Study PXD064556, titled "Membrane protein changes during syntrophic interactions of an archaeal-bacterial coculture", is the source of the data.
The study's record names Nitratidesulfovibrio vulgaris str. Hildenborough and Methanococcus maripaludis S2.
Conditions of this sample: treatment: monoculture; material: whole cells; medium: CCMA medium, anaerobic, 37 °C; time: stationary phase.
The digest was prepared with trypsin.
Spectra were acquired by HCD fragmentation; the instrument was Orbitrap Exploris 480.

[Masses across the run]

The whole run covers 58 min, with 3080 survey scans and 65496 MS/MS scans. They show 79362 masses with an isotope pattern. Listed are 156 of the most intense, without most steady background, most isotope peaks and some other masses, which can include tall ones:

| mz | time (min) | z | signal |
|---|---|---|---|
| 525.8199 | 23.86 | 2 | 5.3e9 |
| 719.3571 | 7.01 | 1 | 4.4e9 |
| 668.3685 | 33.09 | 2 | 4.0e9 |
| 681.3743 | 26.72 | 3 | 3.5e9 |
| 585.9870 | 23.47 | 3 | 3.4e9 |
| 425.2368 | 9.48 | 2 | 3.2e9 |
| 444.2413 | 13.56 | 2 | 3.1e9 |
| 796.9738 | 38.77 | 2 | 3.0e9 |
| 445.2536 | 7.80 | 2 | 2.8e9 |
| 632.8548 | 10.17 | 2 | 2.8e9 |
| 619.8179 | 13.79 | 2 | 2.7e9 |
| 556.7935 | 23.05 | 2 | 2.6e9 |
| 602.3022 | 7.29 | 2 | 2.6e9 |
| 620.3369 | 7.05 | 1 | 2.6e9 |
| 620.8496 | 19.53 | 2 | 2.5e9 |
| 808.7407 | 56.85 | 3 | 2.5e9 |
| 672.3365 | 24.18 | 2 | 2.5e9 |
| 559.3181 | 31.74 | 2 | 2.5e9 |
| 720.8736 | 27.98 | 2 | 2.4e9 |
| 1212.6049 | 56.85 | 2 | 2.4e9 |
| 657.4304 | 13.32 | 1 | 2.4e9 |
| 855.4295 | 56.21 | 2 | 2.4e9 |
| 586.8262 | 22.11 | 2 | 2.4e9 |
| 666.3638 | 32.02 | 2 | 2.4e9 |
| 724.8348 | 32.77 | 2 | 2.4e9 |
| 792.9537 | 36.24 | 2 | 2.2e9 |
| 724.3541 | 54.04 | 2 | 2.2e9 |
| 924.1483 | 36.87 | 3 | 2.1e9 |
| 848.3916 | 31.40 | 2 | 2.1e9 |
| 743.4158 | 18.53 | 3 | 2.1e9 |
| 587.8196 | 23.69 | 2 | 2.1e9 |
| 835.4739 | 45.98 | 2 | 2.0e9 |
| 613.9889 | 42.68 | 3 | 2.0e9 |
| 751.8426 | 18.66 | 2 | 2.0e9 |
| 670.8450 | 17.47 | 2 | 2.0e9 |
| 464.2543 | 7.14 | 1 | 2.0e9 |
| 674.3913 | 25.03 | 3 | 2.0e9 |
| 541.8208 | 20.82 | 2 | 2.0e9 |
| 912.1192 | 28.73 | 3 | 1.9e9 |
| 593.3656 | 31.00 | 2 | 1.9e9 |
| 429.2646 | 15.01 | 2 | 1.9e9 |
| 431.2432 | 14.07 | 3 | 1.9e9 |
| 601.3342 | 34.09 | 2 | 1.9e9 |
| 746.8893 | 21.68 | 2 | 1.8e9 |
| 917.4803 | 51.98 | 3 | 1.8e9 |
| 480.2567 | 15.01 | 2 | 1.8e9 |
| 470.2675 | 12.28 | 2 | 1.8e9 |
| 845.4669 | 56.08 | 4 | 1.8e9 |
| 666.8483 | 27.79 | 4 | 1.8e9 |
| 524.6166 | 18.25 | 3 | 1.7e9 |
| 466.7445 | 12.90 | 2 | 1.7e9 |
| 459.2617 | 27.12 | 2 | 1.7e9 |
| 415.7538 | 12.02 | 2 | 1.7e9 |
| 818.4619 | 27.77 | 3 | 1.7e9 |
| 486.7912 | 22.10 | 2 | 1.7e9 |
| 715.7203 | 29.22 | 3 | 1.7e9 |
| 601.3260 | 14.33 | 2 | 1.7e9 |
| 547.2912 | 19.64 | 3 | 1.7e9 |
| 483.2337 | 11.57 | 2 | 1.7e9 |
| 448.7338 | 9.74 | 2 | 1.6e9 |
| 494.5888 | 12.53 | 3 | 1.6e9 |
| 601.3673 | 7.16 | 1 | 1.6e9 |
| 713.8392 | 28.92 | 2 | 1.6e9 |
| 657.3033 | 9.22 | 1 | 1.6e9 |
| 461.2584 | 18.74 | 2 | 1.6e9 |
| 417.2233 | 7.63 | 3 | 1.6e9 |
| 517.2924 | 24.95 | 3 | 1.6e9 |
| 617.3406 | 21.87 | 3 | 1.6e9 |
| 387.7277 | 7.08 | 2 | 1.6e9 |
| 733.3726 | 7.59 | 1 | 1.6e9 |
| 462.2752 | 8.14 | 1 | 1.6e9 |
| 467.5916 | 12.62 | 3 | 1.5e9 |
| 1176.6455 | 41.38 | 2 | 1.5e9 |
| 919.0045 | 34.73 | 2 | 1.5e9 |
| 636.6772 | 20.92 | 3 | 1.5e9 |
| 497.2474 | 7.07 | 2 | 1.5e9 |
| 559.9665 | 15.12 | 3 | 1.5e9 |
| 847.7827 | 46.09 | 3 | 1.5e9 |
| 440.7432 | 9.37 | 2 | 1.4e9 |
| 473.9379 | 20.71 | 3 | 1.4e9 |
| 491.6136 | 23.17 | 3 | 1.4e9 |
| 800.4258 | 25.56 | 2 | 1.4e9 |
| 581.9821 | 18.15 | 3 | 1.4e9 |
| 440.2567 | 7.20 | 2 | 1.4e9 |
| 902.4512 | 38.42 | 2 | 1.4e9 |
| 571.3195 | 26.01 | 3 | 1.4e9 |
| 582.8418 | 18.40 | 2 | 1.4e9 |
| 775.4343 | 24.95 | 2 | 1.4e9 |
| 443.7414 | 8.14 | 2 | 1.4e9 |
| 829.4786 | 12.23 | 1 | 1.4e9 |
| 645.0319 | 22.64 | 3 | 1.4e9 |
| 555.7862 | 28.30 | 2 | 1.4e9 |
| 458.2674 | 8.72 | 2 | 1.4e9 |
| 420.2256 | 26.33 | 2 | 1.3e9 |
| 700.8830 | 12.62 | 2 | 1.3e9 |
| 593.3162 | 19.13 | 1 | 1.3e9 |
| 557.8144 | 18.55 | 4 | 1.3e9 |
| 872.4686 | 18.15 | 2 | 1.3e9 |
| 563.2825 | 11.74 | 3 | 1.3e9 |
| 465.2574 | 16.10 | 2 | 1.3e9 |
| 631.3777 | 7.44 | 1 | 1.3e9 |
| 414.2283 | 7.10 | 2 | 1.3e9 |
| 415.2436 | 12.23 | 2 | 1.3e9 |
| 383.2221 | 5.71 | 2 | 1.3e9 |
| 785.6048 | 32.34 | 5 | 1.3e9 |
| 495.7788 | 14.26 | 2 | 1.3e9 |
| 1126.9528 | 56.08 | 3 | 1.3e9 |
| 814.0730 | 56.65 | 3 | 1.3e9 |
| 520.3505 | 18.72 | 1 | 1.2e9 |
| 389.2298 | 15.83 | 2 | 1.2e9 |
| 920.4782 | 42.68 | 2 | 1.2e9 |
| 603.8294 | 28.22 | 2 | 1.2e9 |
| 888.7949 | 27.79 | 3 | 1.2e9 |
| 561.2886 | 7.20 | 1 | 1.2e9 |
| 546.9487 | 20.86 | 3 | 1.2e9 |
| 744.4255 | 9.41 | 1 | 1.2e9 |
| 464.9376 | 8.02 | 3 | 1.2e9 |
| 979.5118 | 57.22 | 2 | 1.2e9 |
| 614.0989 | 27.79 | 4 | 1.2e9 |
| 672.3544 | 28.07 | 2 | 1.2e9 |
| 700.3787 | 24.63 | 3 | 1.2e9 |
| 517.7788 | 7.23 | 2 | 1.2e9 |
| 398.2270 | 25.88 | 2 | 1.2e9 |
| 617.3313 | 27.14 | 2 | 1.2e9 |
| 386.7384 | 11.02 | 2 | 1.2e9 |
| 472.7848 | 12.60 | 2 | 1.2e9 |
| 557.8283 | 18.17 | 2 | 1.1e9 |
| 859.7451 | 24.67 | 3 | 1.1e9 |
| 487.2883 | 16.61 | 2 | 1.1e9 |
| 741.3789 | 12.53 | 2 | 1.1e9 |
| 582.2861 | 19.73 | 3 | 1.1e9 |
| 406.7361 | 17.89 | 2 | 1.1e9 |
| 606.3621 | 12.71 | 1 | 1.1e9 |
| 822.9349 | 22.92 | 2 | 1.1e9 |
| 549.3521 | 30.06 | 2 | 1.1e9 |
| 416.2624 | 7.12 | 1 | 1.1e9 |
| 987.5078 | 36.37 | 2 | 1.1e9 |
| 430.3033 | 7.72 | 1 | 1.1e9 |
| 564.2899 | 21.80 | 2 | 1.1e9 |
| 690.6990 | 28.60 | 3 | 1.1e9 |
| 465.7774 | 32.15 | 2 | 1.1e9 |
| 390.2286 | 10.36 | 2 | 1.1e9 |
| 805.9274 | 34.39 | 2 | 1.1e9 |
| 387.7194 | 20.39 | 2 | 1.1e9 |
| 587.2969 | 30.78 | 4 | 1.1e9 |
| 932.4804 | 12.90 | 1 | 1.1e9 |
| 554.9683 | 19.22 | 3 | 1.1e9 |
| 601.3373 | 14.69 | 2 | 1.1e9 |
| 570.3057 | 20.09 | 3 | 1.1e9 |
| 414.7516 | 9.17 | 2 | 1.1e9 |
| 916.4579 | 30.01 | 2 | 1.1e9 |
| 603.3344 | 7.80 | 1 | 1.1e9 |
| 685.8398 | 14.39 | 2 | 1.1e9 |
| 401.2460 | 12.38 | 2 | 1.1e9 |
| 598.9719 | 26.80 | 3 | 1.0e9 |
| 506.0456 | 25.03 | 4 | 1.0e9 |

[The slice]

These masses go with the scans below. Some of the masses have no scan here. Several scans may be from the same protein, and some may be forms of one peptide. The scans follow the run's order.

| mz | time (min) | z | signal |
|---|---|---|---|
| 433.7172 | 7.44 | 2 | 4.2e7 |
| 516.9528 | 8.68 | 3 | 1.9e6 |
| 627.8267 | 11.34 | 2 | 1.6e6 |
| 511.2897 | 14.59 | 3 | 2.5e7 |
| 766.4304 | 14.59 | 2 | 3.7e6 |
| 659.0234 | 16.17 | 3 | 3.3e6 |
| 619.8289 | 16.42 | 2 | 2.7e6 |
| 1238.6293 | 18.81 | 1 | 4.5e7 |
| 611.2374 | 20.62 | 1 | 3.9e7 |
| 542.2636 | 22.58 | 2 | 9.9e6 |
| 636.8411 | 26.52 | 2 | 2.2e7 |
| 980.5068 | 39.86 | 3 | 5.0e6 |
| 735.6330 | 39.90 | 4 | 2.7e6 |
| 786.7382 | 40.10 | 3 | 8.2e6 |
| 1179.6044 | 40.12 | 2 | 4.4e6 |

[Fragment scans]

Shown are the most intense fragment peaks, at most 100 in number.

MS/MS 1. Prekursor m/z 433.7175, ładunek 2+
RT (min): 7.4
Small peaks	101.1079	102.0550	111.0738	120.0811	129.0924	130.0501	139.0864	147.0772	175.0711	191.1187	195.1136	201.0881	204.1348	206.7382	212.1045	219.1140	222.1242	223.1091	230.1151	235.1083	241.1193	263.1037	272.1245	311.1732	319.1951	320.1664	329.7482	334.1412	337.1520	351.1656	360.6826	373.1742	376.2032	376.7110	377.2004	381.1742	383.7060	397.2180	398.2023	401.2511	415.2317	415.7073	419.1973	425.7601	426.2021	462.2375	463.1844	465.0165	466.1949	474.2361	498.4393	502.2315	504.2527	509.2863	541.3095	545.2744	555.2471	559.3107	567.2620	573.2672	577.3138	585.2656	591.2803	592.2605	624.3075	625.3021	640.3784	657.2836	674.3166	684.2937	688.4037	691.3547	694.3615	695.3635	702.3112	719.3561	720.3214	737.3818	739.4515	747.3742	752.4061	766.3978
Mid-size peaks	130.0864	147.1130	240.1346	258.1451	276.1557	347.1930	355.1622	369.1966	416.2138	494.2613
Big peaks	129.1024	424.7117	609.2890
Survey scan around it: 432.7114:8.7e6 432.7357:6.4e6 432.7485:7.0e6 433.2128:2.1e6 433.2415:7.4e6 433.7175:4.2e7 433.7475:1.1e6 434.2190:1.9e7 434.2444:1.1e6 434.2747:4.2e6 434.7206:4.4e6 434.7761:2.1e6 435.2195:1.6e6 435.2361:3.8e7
Peptide call: EKDFAEK
Est. probability: 0.99
Annotation: y1 (147.1130); y2 (276.1557); y3 (347.1930); y4 (494.2613); y5 (609.2890); y6 (737.3818); y6^2 (369.1966); b2 (258.1451); b3 (373.1742); b5 (591.2803); b6 (720.3214); y1-H2O (129.1024); y1-NH3 (130.0864); y5-NH3 (592.2605); y6-NH3^2 (360.6826); b2-H2O (240.1346); b2-NH3 (241.1193); b3-H2O (355.1622); b4-H2O (502.2315); b5-H2O (573.2672); b6-H2O (702.3112); a1 (102.0550); precursor-H2O^2 (424.7117); int(FA-CO) (191.1187); int(AE) (201.0881); int(FA) (219.1140); int(DF-CO) (235.1083); int(DF) (263.1037); int(DFA) (334.1412); int(KDFA) (462.2375); int(DFAE) (463.1844); imm(K) (101.1079); imm(F) (120.0811)

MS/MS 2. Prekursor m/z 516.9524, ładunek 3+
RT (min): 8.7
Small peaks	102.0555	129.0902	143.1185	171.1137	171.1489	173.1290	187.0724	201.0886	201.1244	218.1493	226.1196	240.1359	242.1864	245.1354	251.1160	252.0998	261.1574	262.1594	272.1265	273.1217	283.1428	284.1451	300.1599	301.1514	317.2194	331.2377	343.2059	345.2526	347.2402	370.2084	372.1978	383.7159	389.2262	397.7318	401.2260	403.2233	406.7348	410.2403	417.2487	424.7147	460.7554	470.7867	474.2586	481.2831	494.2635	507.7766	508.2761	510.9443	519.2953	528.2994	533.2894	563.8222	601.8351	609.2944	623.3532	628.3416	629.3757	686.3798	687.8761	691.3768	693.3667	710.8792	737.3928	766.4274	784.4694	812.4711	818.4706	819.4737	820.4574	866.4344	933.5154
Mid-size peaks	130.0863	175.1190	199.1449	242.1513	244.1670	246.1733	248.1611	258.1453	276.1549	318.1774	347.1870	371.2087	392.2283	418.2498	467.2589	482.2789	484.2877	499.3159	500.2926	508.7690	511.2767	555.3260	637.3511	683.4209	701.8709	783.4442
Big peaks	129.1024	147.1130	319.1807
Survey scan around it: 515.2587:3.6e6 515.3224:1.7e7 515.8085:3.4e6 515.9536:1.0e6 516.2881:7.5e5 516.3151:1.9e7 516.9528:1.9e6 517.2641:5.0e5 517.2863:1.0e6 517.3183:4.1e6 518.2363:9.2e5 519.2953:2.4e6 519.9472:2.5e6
Relative to scan 1, this peptide measures about 682.41 Da heavier. Shared peaks include that scan's y1, y2, y3, y4, y5 and y6.
Peptide call: VRVEAKEKDFAEK
Est. probability: 0.99
Annotation: y1 (147.1130); y2 (276.1549); y3 (347.1870); y4 (494.2635); y5 (609.2944); y6 (737.3928); y7 (866.4344); y9^2 (533.2894); b4 (484.2877); b5 (555.3260); b6 (683.4209); b7 (812.4711); b7^2 (406.7348); b8^2 (470.7867); b9^2 (528.2994); b10^2 (601.8351); b11^2 (637.3511); b12^2 (701.8709); y1-H2O (129.1024); y1-NH3 (130.0863); y2-H2O (258.1453); y7-H2O^2 (424.7147); b4-NH3 (467.2589); b7-H2O^2 (397.7318); b9-H2O^2 (519.2953); b11-H2O^2 (628.3416); b12-NH3^2 (693.3667); a7 (784.4694); precursor-H2O^3 (510.9443); precursor-NH3^3 (511.2767); imm(E) (102.0555)

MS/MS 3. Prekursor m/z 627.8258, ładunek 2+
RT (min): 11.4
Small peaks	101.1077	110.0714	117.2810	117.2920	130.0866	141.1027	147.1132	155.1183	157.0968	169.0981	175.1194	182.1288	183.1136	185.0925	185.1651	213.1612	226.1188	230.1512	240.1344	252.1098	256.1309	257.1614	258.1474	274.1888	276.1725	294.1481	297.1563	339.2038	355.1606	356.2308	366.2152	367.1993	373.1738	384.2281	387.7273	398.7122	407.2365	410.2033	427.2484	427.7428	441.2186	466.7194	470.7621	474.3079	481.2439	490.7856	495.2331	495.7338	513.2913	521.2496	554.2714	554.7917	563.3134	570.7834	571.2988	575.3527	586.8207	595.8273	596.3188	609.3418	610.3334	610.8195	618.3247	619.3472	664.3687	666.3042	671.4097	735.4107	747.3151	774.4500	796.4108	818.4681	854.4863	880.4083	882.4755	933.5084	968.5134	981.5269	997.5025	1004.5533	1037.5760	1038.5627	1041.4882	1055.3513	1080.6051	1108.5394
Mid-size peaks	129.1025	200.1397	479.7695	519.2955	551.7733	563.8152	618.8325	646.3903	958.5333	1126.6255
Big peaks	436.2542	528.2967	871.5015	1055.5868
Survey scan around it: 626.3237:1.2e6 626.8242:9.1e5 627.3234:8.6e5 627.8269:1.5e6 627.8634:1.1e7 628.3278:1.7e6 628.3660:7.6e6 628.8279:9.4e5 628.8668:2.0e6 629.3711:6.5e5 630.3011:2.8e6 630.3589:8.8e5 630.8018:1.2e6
Compared with scan 1, this peptide measures about 388.22 Da heavier. Shared peaks include scan 1's b2, b3 and y1. Shifted by that mass: that scan's b6 to 1108.5394 (b9 here), y2 to 664.3687 (y5 here), y3 to 735.4107 (y6 here), y4 to 882.4755 (y7 here), y5 to 997.5025 (y8 here).
Peptide call: EKDFAEKLM[+15.9949]K
Est. probability: 0.90
Annotation: y1 (147.1132); y2 (294.1481); y3 (407.2365); y5 (664.3687); y6 (735.4107); y7 (882.4755); y8 (997.5025); y9^2 (563.3134); b2 (258.1474); b3 (373.1738); b8^2 (481.2439); b9 (1108.5394); y1-H2O (129.1025); y1-NH3 (130.0866); y6-CH4SO (671.4097); y8-CH4SO (933.5084); y9-NH3^2 (554.7917); b2-H2O (240.1344); b3-H2O (355.1606); a2 (230.1512); precursor-CH4SO^2 (595.8273); imm(K) (101.1077)
Likely co-fragmented peptide: KAPSPQATSIVR (2+), giving y1 (175.1194); b2 (200.1397); y2 (274.1888); b4 (384.2281); y4 (474.3079); y5 (575.3527); b6 (609.3418); y6 (646.3903); y7 (774.4500); y8 (871.5015); y9 (958.5333); y10 (1055.5868); b11 (1080.6051); y11 (1126.6255)

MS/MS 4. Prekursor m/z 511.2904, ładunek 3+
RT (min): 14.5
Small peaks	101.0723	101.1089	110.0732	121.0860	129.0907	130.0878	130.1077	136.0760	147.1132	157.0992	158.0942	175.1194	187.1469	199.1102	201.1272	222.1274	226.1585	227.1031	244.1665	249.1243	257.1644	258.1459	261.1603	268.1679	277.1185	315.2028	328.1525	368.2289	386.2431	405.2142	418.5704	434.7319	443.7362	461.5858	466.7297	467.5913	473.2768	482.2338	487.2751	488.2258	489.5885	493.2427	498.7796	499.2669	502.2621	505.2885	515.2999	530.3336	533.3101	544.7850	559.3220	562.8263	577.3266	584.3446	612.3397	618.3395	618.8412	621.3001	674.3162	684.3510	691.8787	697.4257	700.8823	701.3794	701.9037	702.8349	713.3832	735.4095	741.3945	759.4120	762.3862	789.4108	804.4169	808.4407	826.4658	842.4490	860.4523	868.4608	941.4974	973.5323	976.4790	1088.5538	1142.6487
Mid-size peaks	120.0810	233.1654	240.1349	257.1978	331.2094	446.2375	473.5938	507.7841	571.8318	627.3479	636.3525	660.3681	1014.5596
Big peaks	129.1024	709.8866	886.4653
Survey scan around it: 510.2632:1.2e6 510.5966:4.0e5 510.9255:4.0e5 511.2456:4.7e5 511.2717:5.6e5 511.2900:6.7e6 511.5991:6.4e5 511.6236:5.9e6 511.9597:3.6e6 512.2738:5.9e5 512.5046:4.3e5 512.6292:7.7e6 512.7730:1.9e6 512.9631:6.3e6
Peptide call: IFEKKPETLDGVR
Est. probability: 0.99
Annotation: y1 (175.1194); y3 (331.2094); y4 (446.2375); y5 (559.3220); y6 (660.3681); y7 (789.4108); y8 (886.4653); y8^2 (443.7362); y9 (1014.5596); y9^2 (507.7841); y10 (1142.6487); y10^2 (571.8318); y11^2 (636.3525); y12^2 (709.8866); y12^3 (473.5938); b2 (261.1603); b8 (973.5323); b8^2 (487.2751); y1-NH3 (158.0942); y2-NH3 (257.1644); y8-H2O (868.4608); y8-H2O^2 (434.7319); y9-H2O^2 (498.7796); y9-NH3^2 (499.2669); y10-H2O^2 (562.8263); y11-H2O^2 (627.3479); y12-H2O^2 (700.8823); y12-NH3^2 (701.3794); a2 (233.1654); precursor-H2O^3 (505.2885); int(GV-CO) (129.1024); int(GV) (157.0992); int(PE-CO) (199.1102); int(PE) (227.1031); int(EK-H2O) (240.1349); int(FE-CO) (249.1243); int(KK) (257.1978); int(EK) (258.1459); int(FE) (277.1185); int(PET) (328.1525); int(EKK-H2O) (368.2289); int(EKK) (386.2431); int(FEK) (405.2142); int(FEKK) (533.3101); imm(K) (101.1089); imm(F) (120.0810); imm(F) 13C (121.0860); int(GV-CO) 13C (130.1077)

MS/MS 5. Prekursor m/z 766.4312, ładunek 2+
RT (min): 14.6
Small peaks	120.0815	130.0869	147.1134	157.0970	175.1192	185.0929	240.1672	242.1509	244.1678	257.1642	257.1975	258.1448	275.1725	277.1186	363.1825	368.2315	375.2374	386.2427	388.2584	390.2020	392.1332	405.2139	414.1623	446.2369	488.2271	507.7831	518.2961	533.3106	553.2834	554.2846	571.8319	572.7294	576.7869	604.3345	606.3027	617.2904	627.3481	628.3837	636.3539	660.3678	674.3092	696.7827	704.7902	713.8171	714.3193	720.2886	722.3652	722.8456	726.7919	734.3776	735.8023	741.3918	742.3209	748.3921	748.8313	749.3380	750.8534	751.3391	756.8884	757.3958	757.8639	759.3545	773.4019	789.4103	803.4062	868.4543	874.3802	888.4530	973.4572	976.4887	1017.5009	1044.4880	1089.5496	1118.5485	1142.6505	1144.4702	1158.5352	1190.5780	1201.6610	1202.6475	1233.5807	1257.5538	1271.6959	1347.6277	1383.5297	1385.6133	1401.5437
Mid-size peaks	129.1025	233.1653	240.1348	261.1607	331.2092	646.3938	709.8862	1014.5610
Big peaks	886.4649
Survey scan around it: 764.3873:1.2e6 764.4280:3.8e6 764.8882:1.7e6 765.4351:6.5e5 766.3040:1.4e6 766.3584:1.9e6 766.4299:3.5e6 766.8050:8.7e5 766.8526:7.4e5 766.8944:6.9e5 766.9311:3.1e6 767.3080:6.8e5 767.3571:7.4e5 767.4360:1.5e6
The same neutral mass as scan 4, in a different charge state and at about the same time. The peaks in common include that scan's y7, y8, y9, y9^2, y10, y10^2, y11^2 and y12^2.
Peptide call: IFEKKPETLDGVR
Est. probability: 0.99
Annotation: y1 (175.1192); y3 (331.2092); y4 (446.2369); y6 (660.3678); y7 (789.4103); y8 (886.4649); y9 (1014.5610); y9^2 (507.7831); y10 (1142.6505); y10^2 (571.8319); y11 (1271.6959); y11^2 (636.3539); y12^2 (709.8862); b2 (261.1607); b3 (390.2020); b4 (518.2961); b5 (646.3938); y2-NH3 (257.1642); y8-H2O (868.4543); y11-H2O^2 (627.3481); b5-H2O (628.3837); a2 (233.1653); int(GV-CO) (129.1025); int(GV) (157.0970); int(EK-H2O) (240.1348); int(KK) (257.1975); int(EK) (258.1448); int(FE) (277.1186); int(EKK-H2O) (368.2315); int(EKK) (386.2427); int(FEK) (405.2139); int(FEKK) (533.3106); imm(F) (120.0815)

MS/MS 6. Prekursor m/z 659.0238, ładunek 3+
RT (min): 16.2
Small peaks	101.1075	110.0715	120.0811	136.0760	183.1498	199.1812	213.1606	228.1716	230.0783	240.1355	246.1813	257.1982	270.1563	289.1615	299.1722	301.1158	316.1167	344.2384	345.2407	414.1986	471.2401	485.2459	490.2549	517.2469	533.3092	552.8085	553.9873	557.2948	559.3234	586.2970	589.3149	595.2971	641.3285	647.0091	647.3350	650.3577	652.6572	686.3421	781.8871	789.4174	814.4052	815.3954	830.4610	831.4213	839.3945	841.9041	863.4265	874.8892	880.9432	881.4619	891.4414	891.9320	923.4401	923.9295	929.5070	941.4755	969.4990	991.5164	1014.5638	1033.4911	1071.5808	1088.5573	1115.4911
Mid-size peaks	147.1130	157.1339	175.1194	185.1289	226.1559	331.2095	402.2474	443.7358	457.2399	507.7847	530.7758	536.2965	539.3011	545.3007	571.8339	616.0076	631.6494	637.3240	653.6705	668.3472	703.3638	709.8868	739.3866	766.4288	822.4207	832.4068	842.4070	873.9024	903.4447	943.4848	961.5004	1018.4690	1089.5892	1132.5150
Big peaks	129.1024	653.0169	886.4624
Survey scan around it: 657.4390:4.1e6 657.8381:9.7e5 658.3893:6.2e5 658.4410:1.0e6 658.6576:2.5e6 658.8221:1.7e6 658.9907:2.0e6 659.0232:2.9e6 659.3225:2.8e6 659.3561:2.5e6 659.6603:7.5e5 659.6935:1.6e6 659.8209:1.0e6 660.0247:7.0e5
Relative to scan 4, this peptide measures about 443.20 Da heavier. Shared peaks include that scan's y5, y7, y8, y8^2, y9, y9^2, y10^2 and y12^2.
Peptide call: EGEKIFEKKPETLDGVR
Est. probability: 0.99
Annotation: y1 (175.1194); y3 (331.2095); y5 (559.3234); y7 (789.4174); y8 (886.4624); y8^2 (443.7358); y9 (1014.5638); y9^2 (507.7847); y10^2 (571.8339); y12^2 (709.8868); y13^2 (766.4288); y14^3 (553.9873); y16^3 (616.0076); b3 (316.1167); b5 (557.2948); b8 (961.5004); b9 (1089.5892); b9^2 (545.3007); b6-H2O (686.3421); b7-H2O (815.3954); b8-H2O (943.4848); b9-H2O (1071.5808); b9-H2O^2 (536.2965); b14-NH3^2 (814.4052); precursor-H2O^3 (653.0169); int(FEKK) (533.3092); imm(K) (101.1075); imm(F) (120.0811)

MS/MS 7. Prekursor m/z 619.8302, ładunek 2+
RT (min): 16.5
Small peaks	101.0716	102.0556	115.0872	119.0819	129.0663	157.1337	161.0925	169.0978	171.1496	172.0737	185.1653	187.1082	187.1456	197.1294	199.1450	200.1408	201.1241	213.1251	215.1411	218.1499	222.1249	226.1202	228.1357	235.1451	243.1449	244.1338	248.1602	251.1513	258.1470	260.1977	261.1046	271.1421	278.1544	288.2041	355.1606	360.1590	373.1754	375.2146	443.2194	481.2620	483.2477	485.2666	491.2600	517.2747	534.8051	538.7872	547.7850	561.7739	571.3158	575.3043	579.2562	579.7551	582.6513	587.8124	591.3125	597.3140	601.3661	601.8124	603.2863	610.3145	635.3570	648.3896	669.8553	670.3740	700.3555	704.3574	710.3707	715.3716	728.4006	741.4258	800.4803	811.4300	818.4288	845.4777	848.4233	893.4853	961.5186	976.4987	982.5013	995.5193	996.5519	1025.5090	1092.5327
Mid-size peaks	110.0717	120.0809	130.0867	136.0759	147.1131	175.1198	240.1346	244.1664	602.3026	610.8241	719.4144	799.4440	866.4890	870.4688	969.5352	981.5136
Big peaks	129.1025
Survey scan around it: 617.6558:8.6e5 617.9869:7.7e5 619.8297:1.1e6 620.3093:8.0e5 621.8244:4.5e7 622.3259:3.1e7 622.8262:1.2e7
Relative to scan 3, the neutral mass is about 15.99 Da lighter. Recurring here: that scan's b2, b3 and y1. Shifted by that mass: scan 3's b9 to 1092.5327, y2 to 278.1544, y5 to 648.3896, y6 to 719.4144, y7 to 866.4890.
Peptide call: EKDFAEKLMK
Est. probability: 0.99
Annotation: y1 (147.1131); y2 (278.1544); y5 (648.3896); y6 (719.4144); y7 (866.4890); y8 (981.5136); y8^2 (491.2600); b2 (258.1470); b3 (373.1754); b7 (848.4233); b8 (961.5186); b8^2 (481.2620); b9 (1092.5327); y1-H2O (129.1025); y1-NH3 (130.0867); b2-H2O (240.1346); b3-H2O (355.1606); a1 (102.0556); precursor-H2O^2 (610.8241); imm(F) (120.0809)

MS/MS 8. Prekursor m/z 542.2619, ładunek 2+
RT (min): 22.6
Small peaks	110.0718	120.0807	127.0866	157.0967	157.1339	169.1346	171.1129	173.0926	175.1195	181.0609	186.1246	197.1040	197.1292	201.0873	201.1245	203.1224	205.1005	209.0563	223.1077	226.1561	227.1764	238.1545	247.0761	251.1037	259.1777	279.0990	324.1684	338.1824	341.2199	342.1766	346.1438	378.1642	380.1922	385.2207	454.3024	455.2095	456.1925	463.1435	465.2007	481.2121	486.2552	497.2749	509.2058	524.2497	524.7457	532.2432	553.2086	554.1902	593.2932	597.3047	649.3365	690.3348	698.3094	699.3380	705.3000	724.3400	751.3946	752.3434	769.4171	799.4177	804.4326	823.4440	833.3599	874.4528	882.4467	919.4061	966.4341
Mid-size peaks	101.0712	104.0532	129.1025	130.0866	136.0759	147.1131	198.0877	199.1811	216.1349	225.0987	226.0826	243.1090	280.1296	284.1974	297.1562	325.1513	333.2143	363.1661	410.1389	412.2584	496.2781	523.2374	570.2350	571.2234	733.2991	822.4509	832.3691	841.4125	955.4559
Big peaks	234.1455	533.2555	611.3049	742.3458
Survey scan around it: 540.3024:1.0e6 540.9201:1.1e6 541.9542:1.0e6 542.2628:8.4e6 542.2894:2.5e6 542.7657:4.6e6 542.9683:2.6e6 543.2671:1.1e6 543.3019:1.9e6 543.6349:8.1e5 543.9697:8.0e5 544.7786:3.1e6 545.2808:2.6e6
Peptide call: QNVMDYVSK
Est. probability: 0.99
Annotation: y1 (147.1131); y2 (234.1455); y3 (333.2143); y4 (496.2781); y5 (611.3049); y6 (742.3458); y7 (841.4125); y8 (955.4559); b2 (243.1090); b3 (342.1766); y1-H2O (129.1025); y1-NH3 (130.0866); y2-H2O (216.1349); y5-H2O (593.2932); y6-H2O (724.3400); y6-NH3^2 (363.1661); b2-H2O (225.0987); b2-NH3 (226.0826); b3-H2O (324.1684); b3-NH3 (325.1513); b4-H2O (455.2095); b4-NH3 (456.1925); b5-H2O (570.2350); b5-NH3 (571.2234); b6-H2O (733.2991); b7-H2O (832.3691); b8-H2O (919.4061); a1 (101.0712); precursor-H2O^2 (533.2555); int(MD) (247.0761); int(DY-CO) (251.1037); int(DY) (279.0990); int(VMD) (346.1438); int(DYV) (378.1642); int(MDY) (410.1389); int(DYVS) (465.2007); int(VMDY) (509.2058); imm(M) (104.0532); imm(Y) (136.0759)

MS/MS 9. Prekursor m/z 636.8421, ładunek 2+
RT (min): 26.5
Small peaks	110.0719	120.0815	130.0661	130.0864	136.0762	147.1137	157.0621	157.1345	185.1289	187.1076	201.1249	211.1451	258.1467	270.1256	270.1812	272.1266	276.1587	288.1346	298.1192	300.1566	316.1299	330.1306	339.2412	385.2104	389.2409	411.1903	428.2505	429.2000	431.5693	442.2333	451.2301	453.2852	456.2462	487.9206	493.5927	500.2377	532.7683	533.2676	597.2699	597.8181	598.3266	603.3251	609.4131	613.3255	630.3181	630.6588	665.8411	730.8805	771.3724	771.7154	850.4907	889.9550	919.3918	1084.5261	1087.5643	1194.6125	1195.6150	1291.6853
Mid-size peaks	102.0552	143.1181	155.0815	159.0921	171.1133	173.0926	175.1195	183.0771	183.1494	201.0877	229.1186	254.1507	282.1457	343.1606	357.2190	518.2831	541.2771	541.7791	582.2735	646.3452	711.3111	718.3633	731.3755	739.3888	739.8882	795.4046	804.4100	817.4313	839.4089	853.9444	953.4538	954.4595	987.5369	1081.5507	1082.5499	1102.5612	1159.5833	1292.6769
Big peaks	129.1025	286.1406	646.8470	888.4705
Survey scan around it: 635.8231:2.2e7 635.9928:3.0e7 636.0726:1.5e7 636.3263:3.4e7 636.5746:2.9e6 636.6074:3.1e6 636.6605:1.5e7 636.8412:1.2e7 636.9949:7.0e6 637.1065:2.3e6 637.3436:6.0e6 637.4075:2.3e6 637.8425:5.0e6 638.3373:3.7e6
Peptide call: IGDVAVAEELEK
Est. probability: 0.99
Annotation: y1 (147.1137); y2 (276.1587); y3 (389.2409); y4 (518.2831); y6 (718.3633); y7 (817.4313); y8 (888.4705); y9 (987.5369); y10 (1102.5612); y11 (1159.5833); b2 (171.1133); b3 (286.1406); b4 (385.2104); b5 (456.2462); y1-H2O (129.1025); y1-NH3 (130.0864); a2 (143.1181); a3 (258.1467); a5 (428.2505); int(VAV) (270.1812); int(GDV) (272.1266); int(AEE) (330.1306); int(GDVA) (343.1606); imm(E) (102.0552)
Likely co-fragmented peptide: EAVEWPIKNKEMFER (3+), giving y1 (175.1195); b2 (201.0877); b3 (300.1566); b4 (429.2000); y3 (451.2301); y4 (582.2735); y5 (711.3111); y6 (839.4089); y7 (953.4538); y8 (1081.5507); y10 (1291.6853)

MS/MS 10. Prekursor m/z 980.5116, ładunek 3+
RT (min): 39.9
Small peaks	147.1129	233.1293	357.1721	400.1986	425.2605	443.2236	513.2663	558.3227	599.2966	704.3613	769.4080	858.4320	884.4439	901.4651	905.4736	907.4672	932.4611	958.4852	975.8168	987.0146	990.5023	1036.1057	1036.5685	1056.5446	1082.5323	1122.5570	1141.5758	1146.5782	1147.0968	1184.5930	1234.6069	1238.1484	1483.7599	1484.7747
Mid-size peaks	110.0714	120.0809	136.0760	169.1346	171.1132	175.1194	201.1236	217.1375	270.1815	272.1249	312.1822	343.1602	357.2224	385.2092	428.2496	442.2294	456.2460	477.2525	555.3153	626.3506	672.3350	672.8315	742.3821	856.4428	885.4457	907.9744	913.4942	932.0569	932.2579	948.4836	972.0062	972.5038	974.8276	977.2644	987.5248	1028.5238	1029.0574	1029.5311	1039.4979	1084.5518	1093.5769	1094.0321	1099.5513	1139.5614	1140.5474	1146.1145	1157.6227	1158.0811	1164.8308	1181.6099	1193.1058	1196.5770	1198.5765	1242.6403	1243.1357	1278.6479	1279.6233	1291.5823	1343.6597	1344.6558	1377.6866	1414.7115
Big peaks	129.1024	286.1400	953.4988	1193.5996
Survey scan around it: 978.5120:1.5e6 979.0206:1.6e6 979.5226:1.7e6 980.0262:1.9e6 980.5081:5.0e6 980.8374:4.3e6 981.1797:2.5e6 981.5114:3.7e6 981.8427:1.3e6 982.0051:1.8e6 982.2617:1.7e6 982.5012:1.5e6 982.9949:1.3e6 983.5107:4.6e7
Compared with scan 9, this peptide measures about 1666.84 Da heavier. The peaks in common include that scan's b2, b3, b4 and b5.
Peptide call: IGDVAVAEELEKTGAIFGGEPSGTWIHR
Est. probability: 0.90
Annotation: y1 (175.1194); y2 (312.1822); y3 (425.2605); y6 (769.4080); y7 (856.4428); y8 (953.4988); y8^2 (477.2525); y9 (1082.5323); y10 (1139.5614); y11 (1196.5770); y12 (1343.6597); y12^2 (672.3350); y17^2 (907.4672); y18^2 (972.0062); y19^2 (1028.5238); y22^2 (1193.1058); y23^2 (1242.6403); b2 (171.1132); b3 (286.1400); b4 (385.2092); b5 (456.2460); b6 (555.3153); b7 (626.3506); b9 (884.4439); b15 (1483.7599); b15^2 (742.3821); y20-NH3^2 (1084.5518); y22-NH3^2 (1184.5930); a5 (428.2496); precursor-NH3^3 (974.8276); int(VAV) (270.1815); int(GDV) (272.1249); int(GDVA) (343.1602); imm(H) (110.0714); imm(F) (120.0809); y12^2 13C (672.8315); b9 13C (885.4457); y17^2 13C (907.9744); y18^2 13C (972.5038); y23^2 13C (1243.1357); y12 13C (1344.6558); b15 13C (1484.7747)

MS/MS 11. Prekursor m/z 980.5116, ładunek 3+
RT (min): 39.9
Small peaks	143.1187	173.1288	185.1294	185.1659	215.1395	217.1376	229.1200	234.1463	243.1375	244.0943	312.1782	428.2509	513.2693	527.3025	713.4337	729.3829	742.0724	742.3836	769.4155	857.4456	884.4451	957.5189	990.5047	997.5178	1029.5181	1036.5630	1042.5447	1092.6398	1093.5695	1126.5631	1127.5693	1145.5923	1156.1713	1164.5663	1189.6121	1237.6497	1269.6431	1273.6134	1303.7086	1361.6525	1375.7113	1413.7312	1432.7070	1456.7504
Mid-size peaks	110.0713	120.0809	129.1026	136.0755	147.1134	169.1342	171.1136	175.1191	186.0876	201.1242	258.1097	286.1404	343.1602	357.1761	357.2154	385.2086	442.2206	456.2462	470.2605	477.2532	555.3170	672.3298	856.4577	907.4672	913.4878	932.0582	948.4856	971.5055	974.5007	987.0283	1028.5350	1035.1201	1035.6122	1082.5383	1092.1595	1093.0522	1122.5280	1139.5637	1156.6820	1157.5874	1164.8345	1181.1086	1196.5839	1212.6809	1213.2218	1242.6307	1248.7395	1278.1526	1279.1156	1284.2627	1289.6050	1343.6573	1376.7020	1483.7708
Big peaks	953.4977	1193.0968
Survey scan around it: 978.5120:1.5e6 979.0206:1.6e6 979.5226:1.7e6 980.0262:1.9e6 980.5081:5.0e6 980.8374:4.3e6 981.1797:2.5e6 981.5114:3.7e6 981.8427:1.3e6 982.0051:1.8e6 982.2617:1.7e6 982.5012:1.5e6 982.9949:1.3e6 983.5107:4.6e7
Same precursor as scan 10 and at about the same time. The peaks in common include that scan's y10, y11, y12, y12^2, y17^2, y19^2, y22^2 and y23^2.
Peptide call: IGDVAVAEELEKTGAIFGGEPSGTWIHR
Est. probability: 0.90
Annotation: y1 (175.1191); y2 (312.1782); y6 (769.4155); y8 (953.4977); y8^2 (477.2532); y9 (1082.5383); y10 (1139.5637); y11 (1196.5839); y12 (1343.6573); y12^2 (672.3298); y13 (1456.7504); y17^2 (907.4672); y19^2 (1028.5350); y20^2 (1093.0522); y21^2 (1157.5874); y22^2 (1193.0968); y23^2 (1242.6307); y24^2 (1278.1526); b2 (171.1136); b3 (286.1404); b4 (385.2086); b5 (456.2462); b6 (555.3170); b9 (884.4451); b10 (997.5178); b11 (1126.5631); b15 (1483.7708); b15^2 (742.3836); b21^2 (1042.5447); y10-NH3 (1122.5280); y24-NH3^2 (1269.6431); y26-NH3^2 (1376.7020); b12-NH3 (1237.6497); a2 (143.1187); a4 (357.2154); a5 (428.2509); precursor-H2O^3 (974.5007); int(AI) (185.1294); int(GGE) (244.0943); int(GDVA) (343.1602); imm(H) (110.0713); imm(F) (120.0809); b11 13C (1127.5693)

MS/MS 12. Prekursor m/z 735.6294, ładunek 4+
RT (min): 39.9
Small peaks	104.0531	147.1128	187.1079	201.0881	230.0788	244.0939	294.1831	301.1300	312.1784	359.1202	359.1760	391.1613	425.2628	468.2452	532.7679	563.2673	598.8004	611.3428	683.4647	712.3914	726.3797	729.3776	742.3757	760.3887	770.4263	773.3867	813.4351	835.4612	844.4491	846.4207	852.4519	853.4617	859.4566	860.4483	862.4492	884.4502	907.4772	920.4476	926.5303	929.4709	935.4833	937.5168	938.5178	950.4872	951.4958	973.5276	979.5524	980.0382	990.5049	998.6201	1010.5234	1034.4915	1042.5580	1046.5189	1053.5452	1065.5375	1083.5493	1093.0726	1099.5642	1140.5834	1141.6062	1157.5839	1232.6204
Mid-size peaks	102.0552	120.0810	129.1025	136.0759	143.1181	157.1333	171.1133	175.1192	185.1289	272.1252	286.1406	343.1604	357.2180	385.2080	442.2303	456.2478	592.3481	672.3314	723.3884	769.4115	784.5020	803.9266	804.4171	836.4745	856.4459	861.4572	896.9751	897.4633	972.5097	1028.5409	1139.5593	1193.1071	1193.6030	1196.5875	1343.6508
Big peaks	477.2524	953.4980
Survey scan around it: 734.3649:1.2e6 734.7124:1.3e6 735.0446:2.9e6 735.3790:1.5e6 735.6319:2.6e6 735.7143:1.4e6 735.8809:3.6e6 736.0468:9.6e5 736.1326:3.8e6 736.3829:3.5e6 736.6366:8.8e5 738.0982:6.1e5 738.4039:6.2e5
Same neutral mass as scan 10, in a different charge state and at about the same time. Recurring here: that scan's y8^2, y10, y11, y12, y12^2, y17^2, y19^2 and y22^2.
Peptide call: IGDVAVAEELEKTGAIFGGEPSGTWIHR
Est. probability: 0.99
Annotation: y1 (175.1192); y2 (312.1784); y3 (425.2628); y4 (611.3428); y5 (712.3914); y6 (769.4115); y7 (856.4459); y8 (953.4980); y8^2 (477.2524); y10 (1139.5593); y11 (1196.5875); y11^2 (598.8004); y12 (1343.6508); y12^2 (672.3314); y17^2 (907.4772); y19^2 (1028.5409); y20^2 (1093.0726); y21^2 (1157.5839); y22^2 (1193.1071); b2 (171.1133); b3 (286.1406); b4 (385.2080); b5 (456.2478); b9 (884.4502); y8-H2O (935.4833); y8-H2O^2 (468.2452); y9-H2O^2 (532.7679); a2 (143.1181); int(AI-CO) (157.1333); int(AI) (185.1289); int(AE) (201.0881); int(GGE) (244.0939); int(GDV) (272.1252); int(GDVA) (343.1604); int(FGGE) (391.1613); imm(E) (102.0552); imm(F) (120.0810); y22^2 13C (1193.6030)

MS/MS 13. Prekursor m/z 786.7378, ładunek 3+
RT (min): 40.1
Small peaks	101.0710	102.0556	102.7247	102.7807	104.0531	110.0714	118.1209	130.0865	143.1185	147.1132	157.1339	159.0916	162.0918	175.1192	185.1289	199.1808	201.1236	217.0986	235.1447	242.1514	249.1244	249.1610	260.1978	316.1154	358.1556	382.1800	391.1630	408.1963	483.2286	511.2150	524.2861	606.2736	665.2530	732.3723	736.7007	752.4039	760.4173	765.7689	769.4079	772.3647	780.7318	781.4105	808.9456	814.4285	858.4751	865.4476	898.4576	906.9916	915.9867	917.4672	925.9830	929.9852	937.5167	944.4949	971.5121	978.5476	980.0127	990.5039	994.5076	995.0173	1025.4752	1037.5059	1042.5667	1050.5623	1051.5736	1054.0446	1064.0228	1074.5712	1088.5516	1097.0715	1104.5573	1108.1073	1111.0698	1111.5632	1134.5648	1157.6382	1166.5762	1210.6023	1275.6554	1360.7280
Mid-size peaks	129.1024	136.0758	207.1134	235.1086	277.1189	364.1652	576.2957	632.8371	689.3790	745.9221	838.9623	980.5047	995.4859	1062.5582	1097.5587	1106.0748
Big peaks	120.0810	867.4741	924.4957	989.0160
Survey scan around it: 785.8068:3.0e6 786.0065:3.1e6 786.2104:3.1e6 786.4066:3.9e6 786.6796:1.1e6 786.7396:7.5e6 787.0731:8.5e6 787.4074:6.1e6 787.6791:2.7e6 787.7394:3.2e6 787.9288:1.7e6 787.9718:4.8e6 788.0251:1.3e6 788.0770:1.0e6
Peptide call: FSFENGWILIRPSGTESYVR
Est. probability: 0.99
Annotation: y1 (175.1192); y4 (524.2861); y9 (995.4859); y10^2 (576.2957); y11^2 (632.8371); y12^2 (689.3790); y13^2 (745.9221); y14^2 (838.9623); y15^2 (867.4741); y16^2 (924.4957); y17^2 (989.0160); y18^2 (1062.5582); y19^2 (1106.0748); b2 (235.1086); b3 (382.1800); b4 (511.2150); y10-NH3 (1134.5648); y12-NH3 (1360.7280); y15-H2O^2 (858.4751); y16-NH3^2 (915.9867); y17-H2O^2 (980.0127); y17-NH3^2 (980.5047); y18-NH3^2 (1054.0446); y19-H2O^2 (1097.0715); y19-NH3^2 (1097.5587); b2-H2O (217.0986); b3-H2O (364.1652); b6-NH3 (665.2530); a2 (207.1134); a4 (483.2286); precursor-H2O^3 (780.7318); int(FE-CO) (249.1244); int(FE) (277.1189); int(FEN) (391.1630); imm(E) (102.0556); imm(F) (120.0810); imm(Y) (136.0758); imm(W) (159.0916)

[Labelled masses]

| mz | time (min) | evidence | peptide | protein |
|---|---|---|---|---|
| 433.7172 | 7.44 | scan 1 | EKDFAEK | glmM |
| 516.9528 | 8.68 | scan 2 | VRVEAKEKDFAEK | glmM |
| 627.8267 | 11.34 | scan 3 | EKDFAEKLM[+15.9949]K | glmM |
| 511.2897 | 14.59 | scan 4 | IFEKKPETLDGVR | glmM |
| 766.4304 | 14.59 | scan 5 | IFEKKPETLDGVR | glmM |
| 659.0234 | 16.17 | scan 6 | EGEKIFEKKPETLDGVR | glmM |
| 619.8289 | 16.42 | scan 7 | EKDFAEKLMK | glmM |
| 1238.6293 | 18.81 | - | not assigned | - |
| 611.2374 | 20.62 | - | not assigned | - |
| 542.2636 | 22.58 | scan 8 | QNVMDYVSK | glmM |
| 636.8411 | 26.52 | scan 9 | IGDVAVAEELEK | glmM |
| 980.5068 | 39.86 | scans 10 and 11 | IGDVAVAEELEKTGAIFGGEPSGTWIHR | glmM |
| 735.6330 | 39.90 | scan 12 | IGDVAVAEELEKTGAIFGGEPSGTWIHR | glmM |
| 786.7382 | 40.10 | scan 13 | FSFENGWILIRPSGTESYVR | glmM |
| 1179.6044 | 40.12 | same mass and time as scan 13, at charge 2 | FSFENGWILIRPSGTESYVR | glmM |

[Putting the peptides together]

- Scans 1, 2, 3, 4, 5, 6, 7, 8, 9, 10, 11, 12 and 13: 9 peptides of Phosphoglucosamine mutase (glmM, Q6LYB4). These scans cover residues 295-322 and 373-434 of its 447 residues.